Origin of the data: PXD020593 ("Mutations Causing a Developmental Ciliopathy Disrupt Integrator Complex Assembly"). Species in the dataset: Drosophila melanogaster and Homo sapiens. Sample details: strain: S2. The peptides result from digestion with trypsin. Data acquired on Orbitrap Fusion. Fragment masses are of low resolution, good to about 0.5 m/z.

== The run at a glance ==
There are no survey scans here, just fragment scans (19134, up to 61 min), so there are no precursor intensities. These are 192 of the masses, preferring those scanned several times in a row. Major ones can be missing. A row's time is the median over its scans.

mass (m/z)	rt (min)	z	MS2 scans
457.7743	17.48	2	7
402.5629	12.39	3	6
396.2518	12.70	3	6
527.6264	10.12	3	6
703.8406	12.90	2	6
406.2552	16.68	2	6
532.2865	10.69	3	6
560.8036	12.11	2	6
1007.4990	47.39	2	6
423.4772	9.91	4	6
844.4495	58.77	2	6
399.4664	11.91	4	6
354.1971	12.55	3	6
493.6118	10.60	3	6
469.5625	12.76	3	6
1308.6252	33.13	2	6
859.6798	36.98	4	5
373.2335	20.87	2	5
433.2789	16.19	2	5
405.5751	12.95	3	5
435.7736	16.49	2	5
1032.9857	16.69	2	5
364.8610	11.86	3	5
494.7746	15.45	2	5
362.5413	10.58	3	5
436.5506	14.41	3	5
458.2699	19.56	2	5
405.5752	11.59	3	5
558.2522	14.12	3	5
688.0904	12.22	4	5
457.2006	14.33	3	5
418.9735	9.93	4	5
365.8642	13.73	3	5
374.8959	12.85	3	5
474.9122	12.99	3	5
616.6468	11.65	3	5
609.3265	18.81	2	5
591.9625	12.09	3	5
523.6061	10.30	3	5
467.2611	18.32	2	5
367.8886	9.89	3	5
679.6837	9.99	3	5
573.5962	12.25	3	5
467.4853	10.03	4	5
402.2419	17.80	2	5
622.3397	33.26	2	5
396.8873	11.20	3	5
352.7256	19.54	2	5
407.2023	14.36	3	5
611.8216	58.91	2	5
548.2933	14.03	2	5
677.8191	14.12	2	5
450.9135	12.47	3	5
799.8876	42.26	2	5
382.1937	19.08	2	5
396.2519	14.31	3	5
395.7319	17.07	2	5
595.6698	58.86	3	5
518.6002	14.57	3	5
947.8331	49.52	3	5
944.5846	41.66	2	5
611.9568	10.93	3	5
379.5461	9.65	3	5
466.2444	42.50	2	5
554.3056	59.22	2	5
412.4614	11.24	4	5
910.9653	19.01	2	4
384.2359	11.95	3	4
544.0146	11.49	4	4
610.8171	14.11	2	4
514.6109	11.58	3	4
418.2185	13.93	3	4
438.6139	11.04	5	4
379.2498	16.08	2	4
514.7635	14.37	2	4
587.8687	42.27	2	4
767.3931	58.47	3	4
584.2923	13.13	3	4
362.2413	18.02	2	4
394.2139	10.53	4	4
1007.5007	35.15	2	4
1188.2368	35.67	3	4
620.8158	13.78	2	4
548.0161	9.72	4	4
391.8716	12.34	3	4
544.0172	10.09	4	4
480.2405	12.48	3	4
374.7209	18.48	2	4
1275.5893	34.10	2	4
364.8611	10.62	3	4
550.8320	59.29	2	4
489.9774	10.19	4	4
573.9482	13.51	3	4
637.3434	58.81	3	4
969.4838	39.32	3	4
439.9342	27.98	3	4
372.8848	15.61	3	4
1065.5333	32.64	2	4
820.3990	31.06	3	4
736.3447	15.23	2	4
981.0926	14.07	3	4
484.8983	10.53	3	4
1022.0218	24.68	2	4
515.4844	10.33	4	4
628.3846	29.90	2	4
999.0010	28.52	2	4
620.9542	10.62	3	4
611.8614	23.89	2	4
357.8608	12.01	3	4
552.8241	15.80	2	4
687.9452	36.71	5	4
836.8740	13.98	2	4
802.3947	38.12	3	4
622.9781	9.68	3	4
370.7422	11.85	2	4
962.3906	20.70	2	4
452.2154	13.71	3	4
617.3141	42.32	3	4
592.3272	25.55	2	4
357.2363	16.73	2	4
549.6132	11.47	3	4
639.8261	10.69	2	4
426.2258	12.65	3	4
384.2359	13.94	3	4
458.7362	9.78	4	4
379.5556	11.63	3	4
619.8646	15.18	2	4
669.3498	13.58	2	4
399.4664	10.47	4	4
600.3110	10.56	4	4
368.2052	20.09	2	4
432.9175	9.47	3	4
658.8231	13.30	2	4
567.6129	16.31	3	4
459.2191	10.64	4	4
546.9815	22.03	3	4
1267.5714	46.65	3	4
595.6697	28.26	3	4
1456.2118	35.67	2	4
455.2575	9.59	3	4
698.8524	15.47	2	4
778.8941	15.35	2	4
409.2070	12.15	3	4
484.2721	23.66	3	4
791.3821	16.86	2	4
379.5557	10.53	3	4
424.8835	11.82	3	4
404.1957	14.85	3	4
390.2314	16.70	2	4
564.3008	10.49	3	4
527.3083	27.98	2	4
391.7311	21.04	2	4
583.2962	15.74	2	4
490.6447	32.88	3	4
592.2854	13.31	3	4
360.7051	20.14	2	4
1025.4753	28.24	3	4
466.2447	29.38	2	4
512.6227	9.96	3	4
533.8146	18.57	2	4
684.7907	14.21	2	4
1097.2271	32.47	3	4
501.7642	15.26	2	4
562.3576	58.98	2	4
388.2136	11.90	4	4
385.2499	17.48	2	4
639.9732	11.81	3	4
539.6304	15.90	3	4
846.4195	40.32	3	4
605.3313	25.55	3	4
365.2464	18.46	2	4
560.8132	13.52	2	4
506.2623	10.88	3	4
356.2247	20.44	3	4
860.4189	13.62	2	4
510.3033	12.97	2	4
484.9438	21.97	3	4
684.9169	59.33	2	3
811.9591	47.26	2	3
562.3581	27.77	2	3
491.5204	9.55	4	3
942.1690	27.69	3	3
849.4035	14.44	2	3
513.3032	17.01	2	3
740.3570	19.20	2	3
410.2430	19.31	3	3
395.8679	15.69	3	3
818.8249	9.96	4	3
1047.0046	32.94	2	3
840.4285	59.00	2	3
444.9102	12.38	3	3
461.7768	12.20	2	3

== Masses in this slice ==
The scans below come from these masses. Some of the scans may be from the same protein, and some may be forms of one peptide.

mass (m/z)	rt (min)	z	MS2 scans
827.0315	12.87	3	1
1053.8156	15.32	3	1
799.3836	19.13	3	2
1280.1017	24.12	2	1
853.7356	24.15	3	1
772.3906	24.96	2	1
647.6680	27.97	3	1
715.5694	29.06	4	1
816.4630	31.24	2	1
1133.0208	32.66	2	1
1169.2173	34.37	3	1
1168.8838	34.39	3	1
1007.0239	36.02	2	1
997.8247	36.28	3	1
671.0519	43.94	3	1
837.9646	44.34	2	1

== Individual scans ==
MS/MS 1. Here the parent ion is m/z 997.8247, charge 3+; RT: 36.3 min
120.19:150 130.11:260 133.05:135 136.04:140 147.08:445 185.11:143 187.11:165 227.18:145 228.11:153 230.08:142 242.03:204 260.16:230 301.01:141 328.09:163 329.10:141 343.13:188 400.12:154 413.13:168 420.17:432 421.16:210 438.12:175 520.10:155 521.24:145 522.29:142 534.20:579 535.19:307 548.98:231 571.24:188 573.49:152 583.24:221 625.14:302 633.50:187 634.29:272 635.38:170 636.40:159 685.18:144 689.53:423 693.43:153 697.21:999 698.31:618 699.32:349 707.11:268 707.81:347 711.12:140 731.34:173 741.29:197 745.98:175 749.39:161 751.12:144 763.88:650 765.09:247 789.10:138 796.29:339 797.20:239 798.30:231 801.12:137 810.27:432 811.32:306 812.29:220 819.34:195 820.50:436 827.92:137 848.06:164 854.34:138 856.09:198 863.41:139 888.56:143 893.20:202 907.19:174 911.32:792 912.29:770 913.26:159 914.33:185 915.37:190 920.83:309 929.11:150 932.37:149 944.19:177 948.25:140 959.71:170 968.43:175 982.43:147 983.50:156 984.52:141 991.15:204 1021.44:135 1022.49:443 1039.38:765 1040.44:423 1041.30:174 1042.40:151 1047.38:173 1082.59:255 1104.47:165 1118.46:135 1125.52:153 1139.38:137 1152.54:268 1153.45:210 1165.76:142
Rank 1: AHTIC[Carbamidomethyl]NVDQGSTELIAELQTLYNC[Carbamidomethyl]IK (99%)
Source protein: Negative elongation factor D (TH1, Q24134)
Fragment ions: 136.04 is immonium Y; 147.08 is y1+; 260.16 is y2+; 420.17 is y3+; 534.20 is y4+; 583.24 is b5+; 697.21 is y5+ or b6+; 707.81 is b13++; 763.88 is b14++; 796.29 is b7+; 810.27 is y6+; 820.50 is b15++; 854.34 is y14++; 856.09 is b16++; 911.32 is b8+ or y7+; 920.83 is b17++; 1021.44 is y8-H2O+ or b9-H2O+; 1039.38 is b9+ or y8+; 1152.54 is y9+; 1153.45 is y9+ M+1

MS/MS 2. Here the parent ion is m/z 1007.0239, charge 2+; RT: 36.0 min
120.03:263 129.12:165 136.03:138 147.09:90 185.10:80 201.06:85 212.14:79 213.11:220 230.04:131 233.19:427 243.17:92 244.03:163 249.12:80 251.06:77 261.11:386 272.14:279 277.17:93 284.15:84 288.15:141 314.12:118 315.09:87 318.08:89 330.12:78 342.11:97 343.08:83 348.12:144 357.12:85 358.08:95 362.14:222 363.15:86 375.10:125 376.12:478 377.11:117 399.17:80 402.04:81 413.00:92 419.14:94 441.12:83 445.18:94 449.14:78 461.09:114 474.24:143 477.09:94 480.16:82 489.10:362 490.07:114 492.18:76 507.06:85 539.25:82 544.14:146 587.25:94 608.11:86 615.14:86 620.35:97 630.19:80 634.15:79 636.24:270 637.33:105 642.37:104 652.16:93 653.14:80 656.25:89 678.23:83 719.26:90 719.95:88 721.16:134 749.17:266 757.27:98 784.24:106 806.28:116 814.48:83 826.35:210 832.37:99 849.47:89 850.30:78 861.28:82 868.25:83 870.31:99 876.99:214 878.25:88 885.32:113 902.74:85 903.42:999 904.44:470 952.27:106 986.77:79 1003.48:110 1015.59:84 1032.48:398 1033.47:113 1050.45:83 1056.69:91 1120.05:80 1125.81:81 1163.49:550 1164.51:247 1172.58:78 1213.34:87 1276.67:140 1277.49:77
Rank 1: FLTPDYIMEPGIFTQLK (99%)
Source protein: Negative elongation factor D (TH1, Q24134)
Fragment ions: 136.03 is immonium Y; 147.09 is y1+; 233.19 is a2+; 261.11 is b2+; 362.14 is b3+; 441.12 is b4-H2O+; 489.10 is y4+; 490.07 is y4+ M+1; 636.24 is y5+; 637.33 is y5+ M+1; 719.26 is b6-H2O+; 806.28 is y7+; 826.35 is y14++; 832.37 is b7-H2O+; 850.30 is b7+; 876.99 is y15++; 903.42 is y8+; 904.44 is y8+ M+1; 1032.48 is y9+; 1033.47 is y9+ M+1; 1163.49 is y10+; 1164.51 is y10+ M+1; 1276.67 is y11+; 1277.49 is y11+ M+1

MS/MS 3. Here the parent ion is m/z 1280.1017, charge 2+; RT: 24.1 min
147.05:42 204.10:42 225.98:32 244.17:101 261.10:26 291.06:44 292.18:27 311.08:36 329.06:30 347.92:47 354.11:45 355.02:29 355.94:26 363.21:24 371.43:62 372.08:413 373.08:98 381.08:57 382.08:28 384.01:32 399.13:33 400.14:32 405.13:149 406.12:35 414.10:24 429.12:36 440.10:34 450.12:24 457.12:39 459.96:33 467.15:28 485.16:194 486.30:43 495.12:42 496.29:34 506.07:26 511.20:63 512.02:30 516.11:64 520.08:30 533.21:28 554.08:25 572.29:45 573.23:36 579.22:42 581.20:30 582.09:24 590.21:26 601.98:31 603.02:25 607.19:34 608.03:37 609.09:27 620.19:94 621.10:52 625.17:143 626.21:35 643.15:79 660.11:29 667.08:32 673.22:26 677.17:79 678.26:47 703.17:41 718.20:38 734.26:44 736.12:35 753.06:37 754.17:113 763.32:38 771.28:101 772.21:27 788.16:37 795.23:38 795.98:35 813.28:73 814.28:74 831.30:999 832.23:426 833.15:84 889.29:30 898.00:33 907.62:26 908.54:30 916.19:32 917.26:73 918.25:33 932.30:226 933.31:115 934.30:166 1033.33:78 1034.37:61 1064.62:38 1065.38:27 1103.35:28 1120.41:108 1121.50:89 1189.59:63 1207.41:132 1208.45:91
Rank 1: NEQLSAQYFGTLSSTTPGGSQGGSGK (99%)
Source protein: Eukaryotic translation initiation factor 4G1, isoform A (eIF4G1, O61380)
Fragment ions: 147.05 is y1+; 204.10 is y2+; 225.98 is b2-H2O+; 244.17 is b2+; 291.06 is y3+; 354.11 is b3-H2O+; 372.08 is b3+; 373.08 is b3+ M+1; 405.13 is y5+; 406.12 is y5+ M+1; 457.12 is a4+; 467.15 is b4-H2O+; 485.16 is b4+; 486.30 is b4+ M+1; 516.11 is y6-NH3+; 533.21 is y6+; 554.08 is b5-H2O+; 572.29 is b5+; 620.19 is y7+; 625.17 is b6-H2O+; 643.15 is b6+; 677.17 is y8+; 734.26 is y9+; 754.17 is b7-NH3+; 771.28 is b7+; 772.21 is b7+ M+1; 814.28 is y10-NH3+; 831.30 is y10+; 832.23 is y10+ M+1; 917.26 is b8-NH3+; 918.25 is b8-NH3+ M+1; 932.30 is y11+; 933.31 is y11+ M+1; 934.30 is b8+; 1033.33 is y12+; 1034.37 is y12+ M+1; 1103.35 is y13-NH3+; 1120.41 is y13+ or b10-H2O+; 1207.41 is y14+; 1208.45 is y14+ M+1

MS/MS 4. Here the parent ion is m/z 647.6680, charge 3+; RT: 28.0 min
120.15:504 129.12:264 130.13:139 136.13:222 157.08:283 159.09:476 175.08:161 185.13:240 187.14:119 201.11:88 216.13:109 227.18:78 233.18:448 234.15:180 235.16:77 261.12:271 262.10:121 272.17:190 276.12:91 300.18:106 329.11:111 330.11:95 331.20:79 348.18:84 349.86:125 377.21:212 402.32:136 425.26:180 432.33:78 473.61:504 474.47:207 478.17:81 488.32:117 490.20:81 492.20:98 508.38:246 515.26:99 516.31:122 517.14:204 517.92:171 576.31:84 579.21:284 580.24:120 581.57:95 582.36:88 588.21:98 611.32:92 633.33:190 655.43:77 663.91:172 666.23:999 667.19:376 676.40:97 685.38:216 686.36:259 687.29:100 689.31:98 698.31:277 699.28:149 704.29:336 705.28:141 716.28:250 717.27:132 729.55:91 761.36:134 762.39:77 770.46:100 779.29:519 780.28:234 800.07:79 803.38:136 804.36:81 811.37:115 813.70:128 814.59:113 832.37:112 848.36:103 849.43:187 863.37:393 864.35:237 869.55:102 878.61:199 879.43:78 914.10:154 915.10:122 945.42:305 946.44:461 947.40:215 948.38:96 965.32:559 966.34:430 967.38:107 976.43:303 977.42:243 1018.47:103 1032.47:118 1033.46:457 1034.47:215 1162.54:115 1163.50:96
Rank 1: KMGGLTQFIWISSDTTR (99%)
Source protein: Eukaryotic translation initiation factor 4G1, isoform A (eIF4G1, O61380)
Fragment ions: 120.15 is immonium F; 159.09 is immonium W; 175.08 is y1+; 276.12 is y2+; 377.21 is y3+; 432.33 is b8++; 492.20 is y4+; 579.21 is y5+; 580.24 is y5+ M+1; 588.21 is b6+; 666.23 is y6+; 667.19 is y6+ M+1; 698.31 is b7-H2O+; 716.28 is b7+; 717.27 is b7+ M+1; 779.29 is y7+; 780.28 is y7+ M+1; 863.37 is b8+; 864.35 is b8+ M+1; 965.32 is y8+; 966.34 is y8+ M+1; 976.43 is b9+; 1162.54 is b10+; 1163.50 is b10+ M+1

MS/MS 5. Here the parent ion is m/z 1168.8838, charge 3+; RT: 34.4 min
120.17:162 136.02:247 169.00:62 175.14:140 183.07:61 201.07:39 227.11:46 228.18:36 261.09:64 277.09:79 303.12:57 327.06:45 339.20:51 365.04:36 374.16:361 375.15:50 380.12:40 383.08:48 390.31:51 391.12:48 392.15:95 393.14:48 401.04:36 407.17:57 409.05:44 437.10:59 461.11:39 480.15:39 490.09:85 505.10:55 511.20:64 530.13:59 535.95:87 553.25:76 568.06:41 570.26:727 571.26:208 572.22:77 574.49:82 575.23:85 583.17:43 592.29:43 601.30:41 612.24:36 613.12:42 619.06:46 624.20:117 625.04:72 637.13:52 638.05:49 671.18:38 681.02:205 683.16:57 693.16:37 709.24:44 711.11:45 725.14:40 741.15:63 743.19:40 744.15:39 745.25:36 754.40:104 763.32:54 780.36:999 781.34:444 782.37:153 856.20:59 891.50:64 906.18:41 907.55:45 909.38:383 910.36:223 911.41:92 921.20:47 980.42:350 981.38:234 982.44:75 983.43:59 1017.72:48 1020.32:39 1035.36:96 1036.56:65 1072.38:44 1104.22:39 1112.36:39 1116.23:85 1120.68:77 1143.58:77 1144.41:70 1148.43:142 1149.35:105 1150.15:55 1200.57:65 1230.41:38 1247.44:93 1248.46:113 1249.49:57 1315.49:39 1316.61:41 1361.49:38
Rank 1: LPQTATEDYEVLFEDSSYTN[Deamidated]GYAEPLPVAQR (90%)
Source protein: SAGA-associated factor 29kDa (Sgf29, Q9W2I4)
Fragment ions: 120.17 is immonium F; 136.02 is immonium Y; 175.14 is y1+; 183.07 is a2+; 303.12 is y2+; 339.20 is b3+; 374.16 is y3+; 375.15 is y3+ M+1; 511.20 is b5+; 553.25 is y5-NH3+; 570.26 is y5+; 571.26 is y5+ M+1; 612.24 is b6+; 624.20 is b11++; 681.02 is b12++; 754.40 is b13++; 763.32 is y7-NH3+; 780.36 is y7+; 781.34 is y7+ M+1; 909.38 is y8+; 910.36 is y8+ M+1; 980.42 is y9+; 981.38 is y9+ M+1; 1143.58 is y10+; 1144.41 is y10+ M+1; 1148.43 is b10+; 1149.35 is b10+ M+1; 1200.57 is y11+; 1247.44 is b11+; 1315.49 is y12+

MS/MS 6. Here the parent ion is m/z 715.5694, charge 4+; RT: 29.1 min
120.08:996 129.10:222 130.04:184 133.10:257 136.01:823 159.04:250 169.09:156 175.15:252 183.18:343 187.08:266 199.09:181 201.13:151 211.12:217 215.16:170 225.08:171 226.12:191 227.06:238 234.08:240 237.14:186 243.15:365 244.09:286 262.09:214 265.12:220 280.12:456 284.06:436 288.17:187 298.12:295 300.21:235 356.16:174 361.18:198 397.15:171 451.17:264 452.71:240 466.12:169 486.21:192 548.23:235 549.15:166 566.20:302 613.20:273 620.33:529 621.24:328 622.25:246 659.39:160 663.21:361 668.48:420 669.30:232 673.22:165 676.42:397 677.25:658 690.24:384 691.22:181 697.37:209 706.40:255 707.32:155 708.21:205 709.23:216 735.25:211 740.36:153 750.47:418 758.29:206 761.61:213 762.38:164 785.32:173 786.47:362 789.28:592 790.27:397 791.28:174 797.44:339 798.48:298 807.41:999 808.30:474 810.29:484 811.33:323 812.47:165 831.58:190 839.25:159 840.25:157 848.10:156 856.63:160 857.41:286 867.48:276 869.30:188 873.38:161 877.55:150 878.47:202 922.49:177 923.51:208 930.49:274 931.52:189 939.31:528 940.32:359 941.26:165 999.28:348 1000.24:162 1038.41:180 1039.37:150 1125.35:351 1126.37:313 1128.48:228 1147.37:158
Rank 1: YTGEPAGYC[Carbamidomethyl]FVNFISDDHALDAMHK via the M+1 peak (99%)
Source protein: tRNA selenocysteine-associated protein 1 (Secp43, Q8SXG7)
Fragment ions: 120.08 is immonium F; 136.01 is immonium Y; 237.14 is a2+; 265.12 is b2+; 284.06 is y2+; 397.15 is y3-H2O+; 451.17 is b4+; 486.21 is y4+; 548.23 is b5+; 620.33 is y11++; 677.25 is y12++; 750.47 is y13++; 785.32 is y7+; 807.41 is y14++; 810.29 is b14++; 839.25 is b8+; 922.49 is y8+; 930.49 is y16++; 999.28 is b9+; 1000.24 is b9+ M+1

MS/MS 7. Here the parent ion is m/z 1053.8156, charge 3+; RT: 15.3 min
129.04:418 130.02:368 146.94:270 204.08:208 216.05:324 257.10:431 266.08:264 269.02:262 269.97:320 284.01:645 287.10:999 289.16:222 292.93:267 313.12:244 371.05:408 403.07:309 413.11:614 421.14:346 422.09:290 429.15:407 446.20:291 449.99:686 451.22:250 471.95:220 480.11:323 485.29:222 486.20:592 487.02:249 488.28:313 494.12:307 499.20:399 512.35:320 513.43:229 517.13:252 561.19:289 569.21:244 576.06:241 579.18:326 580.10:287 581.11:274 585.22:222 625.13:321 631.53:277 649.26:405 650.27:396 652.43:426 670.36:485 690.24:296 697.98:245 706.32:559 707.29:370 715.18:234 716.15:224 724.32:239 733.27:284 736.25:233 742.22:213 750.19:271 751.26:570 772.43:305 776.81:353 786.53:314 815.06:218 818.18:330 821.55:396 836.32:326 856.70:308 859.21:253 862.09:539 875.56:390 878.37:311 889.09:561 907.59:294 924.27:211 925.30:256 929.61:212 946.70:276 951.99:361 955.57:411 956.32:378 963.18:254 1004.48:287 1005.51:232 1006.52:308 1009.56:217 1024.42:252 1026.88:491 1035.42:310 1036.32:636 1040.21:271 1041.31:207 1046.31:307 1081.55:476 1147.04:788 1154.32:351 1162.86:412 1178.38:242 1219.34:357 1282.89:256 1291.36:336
Rank 1: SAQYEQQQQQQTASAANGAEDENGLVEHK (99%)
Source protein: tRNA selenocysteine-associated protein 1 (Secp43, Q8SXG7)
Fragment ions: 129.04 is y1-H2O+; 146.94 is y1+; 266.08 is y2-H2O+; 269.02 is b3-H2O+; 284.01 is y2+; 287.10 is b3+; 313.12 is y5++; 413.11 is y3+; 449.99 is b4+; 512.35 is y4+; 561.19 is b5-H2O+; 579.18 is b5+; 585.22 is y10++; 625.13 is y5+; 690.24 is b6-NH3+ or y20+++; 742.22 is y14++; 856.70 is y17++; 925.30 is y8+; 963.18 is b8+; 1035.42 is y20++; 1040.21 is y9+; 1041.31 is y9+ M+1; 1162.86 is y22++; 1219.34 is b10+; 1291.36 is y24++

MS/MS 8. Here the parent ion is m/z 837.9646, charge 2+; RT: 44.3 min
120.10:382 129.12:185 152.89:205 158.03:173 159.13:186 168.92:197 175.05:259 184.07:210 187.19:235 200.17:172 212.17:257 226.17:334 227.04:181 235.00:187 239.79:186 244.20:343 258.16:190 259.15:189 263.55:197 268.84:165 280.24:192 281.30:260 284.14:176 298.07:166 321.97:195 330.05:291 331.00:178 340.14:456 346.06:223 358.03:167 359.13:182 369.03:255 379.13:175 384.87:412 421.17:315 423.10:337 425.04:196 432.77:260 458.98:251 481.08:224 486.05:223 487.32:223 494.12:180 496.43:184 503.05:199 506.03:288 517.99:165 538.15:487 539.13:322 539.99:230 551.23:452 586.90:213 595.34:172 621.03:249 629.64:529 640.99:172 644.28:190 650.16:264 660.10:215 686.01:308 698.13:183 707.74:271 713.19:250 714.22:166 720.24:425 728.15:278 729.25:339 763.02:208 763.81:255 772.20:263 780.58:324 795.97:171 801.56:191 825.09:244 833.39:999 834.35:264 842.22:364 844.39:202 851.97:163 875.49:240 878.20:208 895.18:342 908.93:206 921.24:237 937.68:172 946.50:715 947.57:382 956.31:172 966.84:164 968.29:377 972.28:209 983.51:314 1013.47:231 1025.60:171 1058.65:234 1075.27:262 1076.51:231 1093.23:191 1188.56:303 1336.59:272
Rank 1: NPQFLELLVDALFR (99%)
Source protein: Negative elongation factor D (TH1, Q24134)
Fragment ions: 120.10 is immonium F; 158.03 is y1-NH3+; 175.05 is y1+; 184.07 is a2+; 321.97 is b3-H2O+ or y2+; 340.14 is b3+; 538.15 is y9++; 720.24 is y6+; 729.25 is b6+; 833.39 is y7+; 834.35 is y7+ M+1; 842.22 is b7+; 946.50 is y8+; 947.57 is y8+ M+1; 1188.56 is y10+; 1336.59 is b12-NH3+

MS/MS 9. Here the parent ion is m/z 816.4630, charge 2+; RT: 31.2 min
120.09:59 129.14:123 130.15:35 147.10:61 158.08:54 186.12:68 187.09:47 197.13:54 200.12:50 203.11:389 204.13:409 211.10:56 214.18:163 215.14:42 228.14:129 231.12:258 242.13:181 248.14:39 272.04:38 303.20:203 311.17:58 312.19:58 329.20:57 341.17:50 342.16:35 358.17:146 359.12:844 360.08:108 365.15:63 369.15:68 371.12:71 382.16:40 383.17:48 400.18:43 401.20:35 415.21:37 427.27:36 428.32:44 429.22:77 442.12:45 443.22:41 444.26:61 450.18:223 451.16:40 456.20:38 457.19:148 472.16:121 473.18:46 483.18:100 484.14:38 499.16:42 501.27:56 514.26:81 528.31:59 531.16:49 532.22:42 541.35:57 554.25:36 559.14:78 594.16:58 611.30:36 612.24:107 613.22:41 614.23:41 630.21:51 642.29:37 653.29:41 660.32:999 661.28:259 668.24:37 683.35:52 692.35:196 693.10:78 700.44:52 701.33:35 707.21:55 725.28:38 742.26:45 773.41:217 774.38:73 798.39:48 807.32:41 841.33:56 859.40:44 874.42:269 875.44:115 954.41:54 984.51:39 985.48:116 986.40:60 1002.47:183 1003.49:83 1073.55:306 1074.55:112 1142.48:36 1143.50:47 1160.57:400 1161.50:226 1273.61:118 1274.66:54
Rank 1: MVQLSAQTLPLFVGK (99%)
Source protein: SAGA-associated factor 29kDa (Sgf29, Q9W2I4)
Fragment ions: 120.09 is immonium F; 147.10 is y1+; 186.12 is y2-H2O+; 203.11 is a2+; 204.13 is y2+; 231.12 is b2+; 303.20 is y3+; 341.17 is b3-H2O+; 359.12 is b3+; 360.08 is b3+ M+1; 444.26 is a4+; 450.18 is y4+; 451.16 is y4+ M+1; 472.16 is b4+; 473.18 is b4+ M+1; 531.16 is a5+; 559.14 is b5+; 612.24 is b6-H2O+; 630.21 is b6+; 642.29 is y6-H2O+; 660.32 is y6+; 661.28 is y6+ M+1; 692.35 is y13-H2O++; 773.41 is y7+; 774.38 is y7+ M+1; 841.33 is b8-H2O+; 859.40 is b8+; 874.42 is y8+; 875.44 is y8+ M+1; 954.41 is b9-H2O+; 984.51 is y9-H2O+; 985.48 is y9-NH3+; 986.40 is y9-NH3+ M+1; 1002.47 is y9+; 1003.49 is y9+ M+1; 1073.55 is y10+; 1074.55 is y10+ M+1; 1142.48 is y11-H2O+; 1160.57 is y11+; 1161.50 is y11+ M+1; 1273.61 is y12+; 1274.66 is y12+ M+1

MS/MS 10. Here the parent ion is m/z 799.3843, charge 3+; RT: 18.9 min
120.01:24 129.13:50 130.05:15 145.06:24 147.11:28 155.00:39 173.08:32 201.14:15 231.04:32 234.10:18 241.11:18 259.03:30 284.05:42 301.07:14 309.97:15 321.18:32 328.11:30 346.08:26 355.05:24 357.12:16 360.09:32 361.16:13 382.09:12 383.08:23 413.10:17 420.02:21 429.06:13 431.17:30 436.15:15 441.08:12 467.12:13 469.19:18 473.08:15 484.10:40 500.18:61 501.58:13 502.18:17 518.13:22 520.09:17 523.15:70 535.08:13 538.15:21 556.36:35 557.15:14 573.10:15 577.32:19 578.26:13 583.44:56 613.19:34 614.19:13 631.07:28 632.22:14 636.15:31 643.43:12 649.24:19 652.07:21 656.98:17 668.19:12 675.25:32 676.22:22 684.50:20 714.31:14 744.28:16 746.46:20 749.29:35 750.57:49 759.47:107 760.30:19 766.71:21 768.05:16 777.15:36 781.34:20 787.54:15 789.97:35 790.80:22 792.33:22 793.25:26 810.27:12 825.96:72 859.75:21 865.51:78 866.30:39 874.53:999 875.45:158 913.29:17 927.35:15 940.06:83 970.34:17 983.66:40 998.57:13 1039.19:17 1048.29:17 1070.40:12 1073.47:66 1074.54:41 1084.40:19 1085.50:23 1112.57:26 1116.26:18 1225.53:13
Rank 1: ATEESMPPNQTHPNLLISDSSK (99%)
Source protein: Eukaryotic translation initiation factor 4G1, isoform A (eIF4G1, O61380)
Fragment ions: 145.06 is a2+; 147.11 is y1+; 155.00 is b2-H2O+; 173.08 is b2+; 284.05 is b3-H2O+; 321.18 is y3+; 431.17 is b4+; 500.18 is b5-H2O+; 518.13 is b5+; 523.15 is y5+; 631.07 is b6-H2O+; 632.22 is b6-H2O+ M+1; 636.15 is y6+; 749.29 is y7+; 825.96 is y15++; 874.53 is y16++; 940.06 is y17++; 983.66 is y18++; 1073.47 is y10+; 1074.54 is y10+ M+1; 1085.50 is b10+; 1112.57 is y20++

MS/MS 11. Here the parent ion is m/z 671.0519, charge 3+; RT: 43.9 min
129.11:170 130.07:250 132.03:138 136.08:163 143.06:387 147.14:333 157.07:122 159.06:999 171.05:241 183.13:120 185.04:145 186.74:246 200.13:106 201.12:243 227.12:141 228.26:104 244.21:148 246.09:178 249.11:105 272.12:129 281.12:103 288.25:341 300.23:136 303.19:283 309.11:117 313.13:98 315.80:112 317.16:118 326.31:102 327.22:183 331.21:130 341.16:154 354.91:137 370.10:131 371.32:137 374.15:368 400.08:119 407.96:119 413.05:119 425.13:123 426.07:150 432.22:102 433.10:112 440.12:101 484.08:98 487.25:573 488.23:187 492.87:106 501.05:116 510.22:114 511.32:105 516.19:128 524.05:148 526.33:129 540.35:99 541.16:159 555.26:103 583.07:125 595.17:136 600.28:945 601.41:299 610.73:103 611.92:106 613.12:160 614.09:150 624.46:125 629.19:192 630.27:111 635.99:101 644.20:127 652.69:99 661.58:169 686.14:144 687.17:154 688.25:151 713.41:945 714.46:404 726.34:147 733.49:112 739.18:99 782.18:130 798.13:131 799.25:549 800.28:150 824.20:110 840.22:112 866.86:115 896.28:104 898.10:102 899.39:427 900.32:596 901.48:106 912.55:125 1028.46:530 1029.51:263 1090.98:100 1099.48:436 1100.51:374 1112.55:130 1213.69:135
Rank 1: AVAQMANLLAEWLILAGVK (99%)
Source protein: Negative elongation factor D (TH1, Q24134)
Fragment ions: 143.06 is a2+; 147.14 is y1+; 159.06 is immonium W; 171.05 is b2+; 246.09 is y2+; 303.19 is y3+; 370.10 is b4+; 374.15 is y4+; 487.25 is y5+; 488.23 is y5+ M+1; 501.05 is b5+; 600.28 is y6+; 601.41 is y6+ M+1; 686.14 is b7+; 713.41 is y7+; 714.46 is y7+ M+1; 799.25 is b8+; 800.28 is b8+ M+1; 899.39 is y8+; 1028.46 is y9+; 1029.51 is y9+ M+1; 1099.48 is y10+; 1100.51 is y10+ M+1; 1112.55 is b11+

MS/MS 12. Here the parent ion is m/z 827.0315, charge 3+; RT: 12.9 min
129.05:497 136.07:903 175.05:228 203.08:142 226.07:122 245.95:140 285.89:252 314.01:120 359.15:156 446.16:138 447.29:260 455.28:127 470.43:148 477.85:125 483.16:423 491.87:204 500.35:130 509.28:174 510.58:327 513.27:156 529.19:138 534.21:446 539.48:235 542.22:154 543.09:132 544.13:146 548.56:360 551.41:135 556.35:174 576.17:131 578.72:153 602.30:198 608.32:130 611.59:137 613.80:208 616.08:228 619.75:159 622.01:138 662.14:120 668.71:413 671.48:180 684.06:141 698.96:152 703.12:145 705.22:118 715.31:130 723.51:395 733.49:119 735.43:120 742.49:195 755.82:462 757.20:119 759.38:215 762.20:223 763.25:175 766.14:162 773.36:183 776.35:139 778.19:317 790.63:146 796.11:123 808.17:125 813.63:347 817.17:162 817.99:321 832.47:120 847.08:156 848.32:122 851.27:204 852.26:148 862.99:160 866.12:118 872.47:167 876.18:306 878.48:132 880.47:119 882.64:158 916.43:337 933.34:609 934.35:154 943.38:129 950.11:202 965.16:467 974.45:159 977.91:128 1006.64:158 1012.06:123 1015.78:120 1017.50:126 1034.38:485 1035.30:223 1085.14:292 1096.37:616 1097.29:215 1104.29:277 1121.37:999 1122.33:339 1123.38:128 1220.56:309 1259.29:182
Rank 1: AMQPHSAQNMYVSTGNNNSGNTR (99%)
Source protein: Eukaryotic translation initiation factor 4G1, isoform A (eIF4G1, O61380)
Fragment ions: 136.07 is immonium Y; 175.05 is y1+; 203.08 is b2+; 314.01 is b3-NH3+; 447.29 is y4+; 483.16 is b9++; 534.21 is y5+; 548.56 is b10++; 705.22 is b7-H2O+; 723.51 is b13++; 762.20 is y7+; 851.27 is b8+; 876.18 is y8+; 916.43 is b17++; 933.34 is y9+; 934.35 is y9+ M+1; 1034.38 is y10+; 1035.30 is y10+ M+1; 1096.37 is b10+; 1097.29 is b10+ M+1; 1121.37 is y11+; 1122.33 is y11+ M+1; 1220.56 is y12+

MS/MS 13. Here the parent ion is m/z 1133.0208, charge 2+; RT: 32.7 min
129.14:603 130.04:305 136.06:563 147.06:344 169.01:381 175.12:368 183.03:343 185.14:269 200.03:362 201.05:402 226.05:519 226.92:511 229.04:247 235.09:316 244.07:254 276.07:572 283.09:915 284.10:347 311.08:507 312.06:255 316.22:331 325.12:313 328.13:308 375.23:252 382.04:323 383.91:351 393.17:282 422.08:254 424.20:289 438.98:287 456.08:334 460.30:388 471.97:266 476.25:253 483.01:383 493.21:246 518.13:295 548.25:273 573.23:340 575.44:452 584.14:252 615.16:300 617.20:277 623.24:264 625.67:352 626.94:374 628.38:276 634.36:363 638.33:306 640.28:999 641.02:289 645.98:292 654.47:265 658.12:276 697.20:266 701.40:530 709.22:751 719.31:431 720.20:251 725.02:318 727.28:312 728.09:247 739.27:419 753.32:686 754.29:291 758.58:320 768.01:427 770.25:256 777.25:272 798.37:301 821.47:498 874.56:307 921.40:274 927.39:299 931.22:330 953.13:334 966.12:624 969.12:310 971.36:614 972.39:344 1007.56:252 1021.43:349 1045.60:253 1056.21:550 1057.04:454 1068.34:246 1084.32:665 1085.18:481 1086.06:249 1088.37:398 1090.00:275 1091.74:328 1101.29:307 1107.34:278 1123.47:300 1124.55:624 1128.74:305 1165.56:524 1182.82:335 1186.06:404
Rank 1: YFQSGGSPEEVISMLSENYK (99%)
Source protein: Negative elongation factor D (TH1, Q24134)
Fragment ions: 147.06 is y1+; 283.09 is a2+; 311.08 is b2+; 422.08 is b3-NH3+; 424.20 is y3+; 623.24 is b6-NH3+ or y5-NH3+; 640.28 is y5+; 709.22 is b7-H2O+; 727.28 is b7+; 753.32 is y6+; 754.29 is y6+ M+1; 971.36 is y8+; 972.39 is y8+ M+1

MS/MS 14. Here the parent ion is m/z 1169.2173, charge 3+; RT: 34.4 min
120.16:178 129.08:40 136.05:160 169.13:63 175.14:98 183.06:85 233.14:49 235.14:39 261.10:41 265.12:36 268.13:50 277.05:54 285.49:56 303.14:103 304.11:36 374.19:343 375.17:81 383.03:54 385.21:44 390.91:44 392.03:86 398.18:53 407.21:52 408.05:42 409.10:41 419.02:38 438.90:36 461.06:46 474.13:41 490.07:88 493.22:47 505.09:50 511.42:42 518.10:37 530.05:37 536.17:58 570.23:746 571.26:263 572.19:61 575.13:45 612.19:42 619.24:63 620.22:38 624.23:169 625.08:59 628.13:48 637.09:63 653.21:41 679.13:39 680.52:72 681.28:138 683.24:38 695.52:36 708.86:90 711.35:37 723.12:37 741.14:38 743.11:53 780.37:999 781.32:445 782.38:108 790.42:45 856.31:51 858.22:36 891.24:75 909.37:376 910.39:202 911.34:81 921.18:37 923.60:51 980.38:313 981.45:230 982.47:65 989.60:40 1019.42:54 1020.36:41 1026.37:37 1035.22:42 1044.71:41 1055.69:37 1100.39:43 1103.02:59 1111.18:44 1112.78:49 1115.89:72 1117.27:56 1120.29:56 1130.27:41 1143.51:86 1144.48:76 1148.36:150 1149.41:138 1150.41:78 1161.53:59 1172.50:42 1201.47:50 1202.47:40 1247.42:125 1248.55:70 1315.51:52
Rank 1: LPQTATEDYEVLFEDSSYTN[Deamidated]GYAEPLPVAQR via the M+1 peak (90%)
Source protein: SAGA-associated factor 29kDa (Sgf29, Q9W2I4)
Fragment ions: 120.16 is immonium F; 136.05 is immonium Y; 175.14 is y1+; 183.06 is a2+; 303.14 is y2+; 374.19 is y3+; 375.17 is y3+ M+1; 493.22 is b5-H2O+; 570.23 is y5+; 571.26 is y5+ M+1; 612.19 is b6+; 624.23 is b11++; 683.24 is y6+; 708.86 is y13++; 741.14 is b7+; 780.37 is y7+; 781.32 is y7+ M+1; 856.31 is b8+; 909.37 is y8+; 910.39 is y8+ M+1; 980.38 is y9+; 981.45 is y9+ M+1; 1019.42 is b9+; 1020.36 is b9+ M+1; 1143.51 is y10+; 1144.48 is y10+ M+1; 1148.36 is b10+; 1247.42 is b11+; 1248.55 is b11+ M+1; 1315.51 is y12+

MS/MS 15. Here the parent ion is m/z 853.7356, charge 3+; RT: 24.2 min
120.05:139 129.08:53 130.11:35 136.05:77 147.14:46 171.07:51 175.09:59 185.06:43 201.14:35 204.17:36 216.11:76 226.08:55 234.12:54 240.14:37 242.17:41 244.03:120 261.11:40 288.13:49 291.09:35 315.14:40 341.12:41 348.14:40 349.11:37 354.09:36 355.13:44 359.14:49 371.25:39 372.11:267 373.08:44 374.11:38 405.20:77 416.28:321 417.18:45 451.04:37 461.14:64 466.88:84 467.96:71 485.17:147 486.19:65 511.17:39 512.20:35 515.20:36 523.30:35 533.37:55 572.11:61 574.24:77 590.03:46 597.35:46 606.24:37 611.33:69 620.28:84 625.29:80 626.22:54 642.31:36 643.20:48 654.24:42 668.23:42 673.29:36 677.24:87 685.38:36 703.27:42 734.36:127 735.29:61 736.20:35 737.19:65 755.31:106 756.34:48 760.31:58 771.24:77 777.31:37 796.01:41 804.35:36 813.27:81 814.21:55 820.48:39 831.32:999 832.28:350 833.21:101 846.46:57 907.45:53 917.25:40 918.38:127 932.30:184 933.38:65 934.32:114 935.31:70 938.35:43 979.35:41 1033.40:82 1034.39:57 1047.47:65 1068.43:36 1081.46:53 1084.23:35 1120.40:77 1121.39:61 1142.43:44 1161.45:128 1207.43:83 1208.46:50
The same neutral mass as scan 3, at another charge and at about the same time. Shared peaks include scan 3's y3+, y5+, y7+, y8+, y9+, y10+, y11+ and y12+.
Rank 1: NEQLSAQYFGTLSSTTPGGSQGGSGK (99%)
Source protein: Eukaryotic translation initiation factor 4G1, isoform A (eIF4G1, O61380)
Fragment ions: 120.05 is immonium F; 129.08 is y1-H2O+; 136.05 is immonium Y; 147.14 is y1+; 244.03 is b2+; 291.09 is y3+; 348.14 is y4+; 354.09 is b3-H2O+; 372.11 is b3+; 373.08 is b3+ M+1; 405.20 is y5+; 416.28 is y10++; 466.88 is y11++; 485.17 is b4+; 486.19 is b4+ M+1; 515.20 is y6-H2O+; 572.11 is b5+; 620.28 is y7+; 625.29 is b6-H2O+; 643.20 is b6+; 677.24 is y8+; 734.36 is y9+; 735.29 is y9+ M+1; 755.31 is b14-H2O++ or b14-NH3++; 771.24 is b7+; 813.27 is y10-H2O+ or y18++; 831.32 is y10+; 832.28 is y10+ M+1; 932.30 is y11+; 933.38 is y11+ M+1; 934.32 is b8+; 935.31 is b8+ M+1; 1033.40 is y12+; 1034.39 is y12+ M+1; 1081.46 is b9+; 1207.43 is y14+ or b25++

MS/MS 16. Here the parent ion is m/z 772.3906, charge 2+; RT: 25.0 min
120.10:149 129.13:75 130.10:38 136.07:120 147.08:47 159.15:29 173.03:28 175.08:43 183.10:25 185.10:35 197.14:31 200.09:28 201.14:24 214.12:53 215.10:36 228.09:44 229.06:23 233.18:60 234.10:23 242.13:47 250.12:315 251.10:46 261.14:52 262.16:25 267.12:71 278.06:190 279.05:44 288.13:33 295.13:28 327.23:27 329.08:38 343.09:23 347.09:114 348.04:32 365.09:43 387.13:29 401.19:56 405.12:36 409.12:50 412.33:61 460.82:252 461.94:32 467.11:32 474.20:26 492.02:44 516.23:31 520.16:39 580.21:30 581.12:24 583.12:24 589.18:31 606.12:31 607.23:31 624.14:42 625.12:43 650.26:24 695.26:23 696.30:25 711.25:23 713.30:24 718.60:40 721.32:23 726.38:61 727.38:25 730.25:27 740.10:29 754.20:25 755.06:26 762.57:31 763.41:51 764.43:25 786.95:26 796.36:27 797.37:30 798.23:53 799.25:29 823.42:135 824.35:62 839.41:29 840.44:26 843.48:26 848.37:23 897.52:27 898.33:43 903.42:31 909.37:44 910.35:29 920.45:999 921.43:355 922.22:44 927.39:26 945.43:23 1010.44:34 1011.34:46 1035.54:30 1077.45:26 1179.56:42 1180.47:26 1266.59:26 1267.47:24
Rank 1: NYSGSDPPPIDLIR (99%)
Source protein: Negative elongation factor D (TH1, Q24134)
Fragment ions: 136.07 is immonium Y; 175.08 is y1+; 250.12 is a2+; 278.06 is b2+; 288.13 is y2+; 347.09 is b3-H2O+; 365.09 is b3+; 401.19 is y3+; 405.12 is b4-NH3+; 460.82 is y8++; 492.02 is b5-NH3+; 516.23 is y4+; 606.12 is b6-H2O+; 624.14 is b6+; 721.32 is b7+; 726.38 is y6+; 727.38 is y6+ M+1; 823.42 is y7+; 824.35 is y7+ M+1; 898.33 is b9-NH3+; 903.42 is y8-NH3+; 920.45 is y8+; 921.43 is y8+ M+1; 1010.44 is b10-H2O+; 1011.34 is b10-NH3+; 1035.54 is y9+; 1179.56 is y11+; 1180.47 is y11+ M+1; 1266.59 is y12+; 1267.47 is y12+ M+1

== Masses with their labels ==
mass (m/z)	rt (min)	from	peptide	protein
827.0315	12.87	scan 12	AMQPHSAQNMYVSTGNNNSGNTR	eIF4G1
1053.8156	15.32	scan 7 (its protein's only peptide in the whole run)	SAQYEQQQQQQTASAANGAEDENGLVEHK	Secp43 (rests on one peptide)
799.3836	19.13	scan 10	ATEESMPPNQTHPNLLISDSSK	eIF4G1
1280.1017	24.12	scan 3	NEQLSAQYFGTLSSTTPGGSQGGSGK	eIF4G1
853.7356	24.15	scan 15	NEQLSAQYFGTLSSTTPGGSQGGSGK	eIF4G1
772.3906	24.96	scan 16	NYSGSDPPPIDLIR	TH1
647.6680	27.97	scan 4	KMGGLTQFIWISSDTTR	eIF4G1
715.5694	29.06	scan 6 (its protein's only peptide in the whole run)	YTGEPAGYC[Carbamidomethyl]FVNFISDDHALDAMHK via the M+1 peak	Secp43 (rests on one peptide)
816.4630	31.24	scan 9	MVQLSAQTLPLFVGK	Sgf29
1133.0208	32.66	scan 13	YFQSGGSPEEVISMLSENYK	TH1
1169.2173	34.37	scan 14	LPQTATEDYEVLFEDSSYTN[Deamidated]GYAEPLPVAQR via the M+1 peak	Sgf29
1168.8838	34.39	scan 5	LPQTATEDYEVLFEDSSYTN[Deamidated]GYAEPLPVAQR	Sgf29
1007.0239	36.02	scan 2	FLTPDYIMEPGIFTQLK	TH1
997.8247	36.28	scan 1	AHTIC[Carbamidomethyl]NVDQGSTELIAELQTLYNC[Carbamidomethyl]IK	TH1
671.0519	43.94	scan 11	AVAQMANLLAEWLILAGVK	TH1
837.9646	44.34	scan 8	NPQFLELLVDALFR	TH1

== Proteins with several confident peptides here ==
- Scans 1, 2, 8, 11, 13 and 16: 6 peptides of Negative elongation factor D (TH1, Q24134). These scans cover residues 39-55, 57-95, 303-330 and 383-408 of its 578 residues.
- Scans 3, 4, 10, 12 and 15: 4 peptides of Eukaryotic translation initiation factor 4G1, isoform A (eIF4G1, O61380). These scans cover residues 17-39, 373-394, 1020-1045 and 1137-1153 of its 1666 residues.
- Scans 5, 9 and 14: 2 peptides of SAGA-associated factor 29kDa (Sgf29, Q9W2I4). These scans cover residues 107-121 and 237-267 of its 289 residues.
- Scans 6 and 7: 2 peptides of tRNA selenocysteine-associated protein 1 (Secp43, Q8SXG7). These scans cover residues 43-67 and 271-299 of its 336 residues.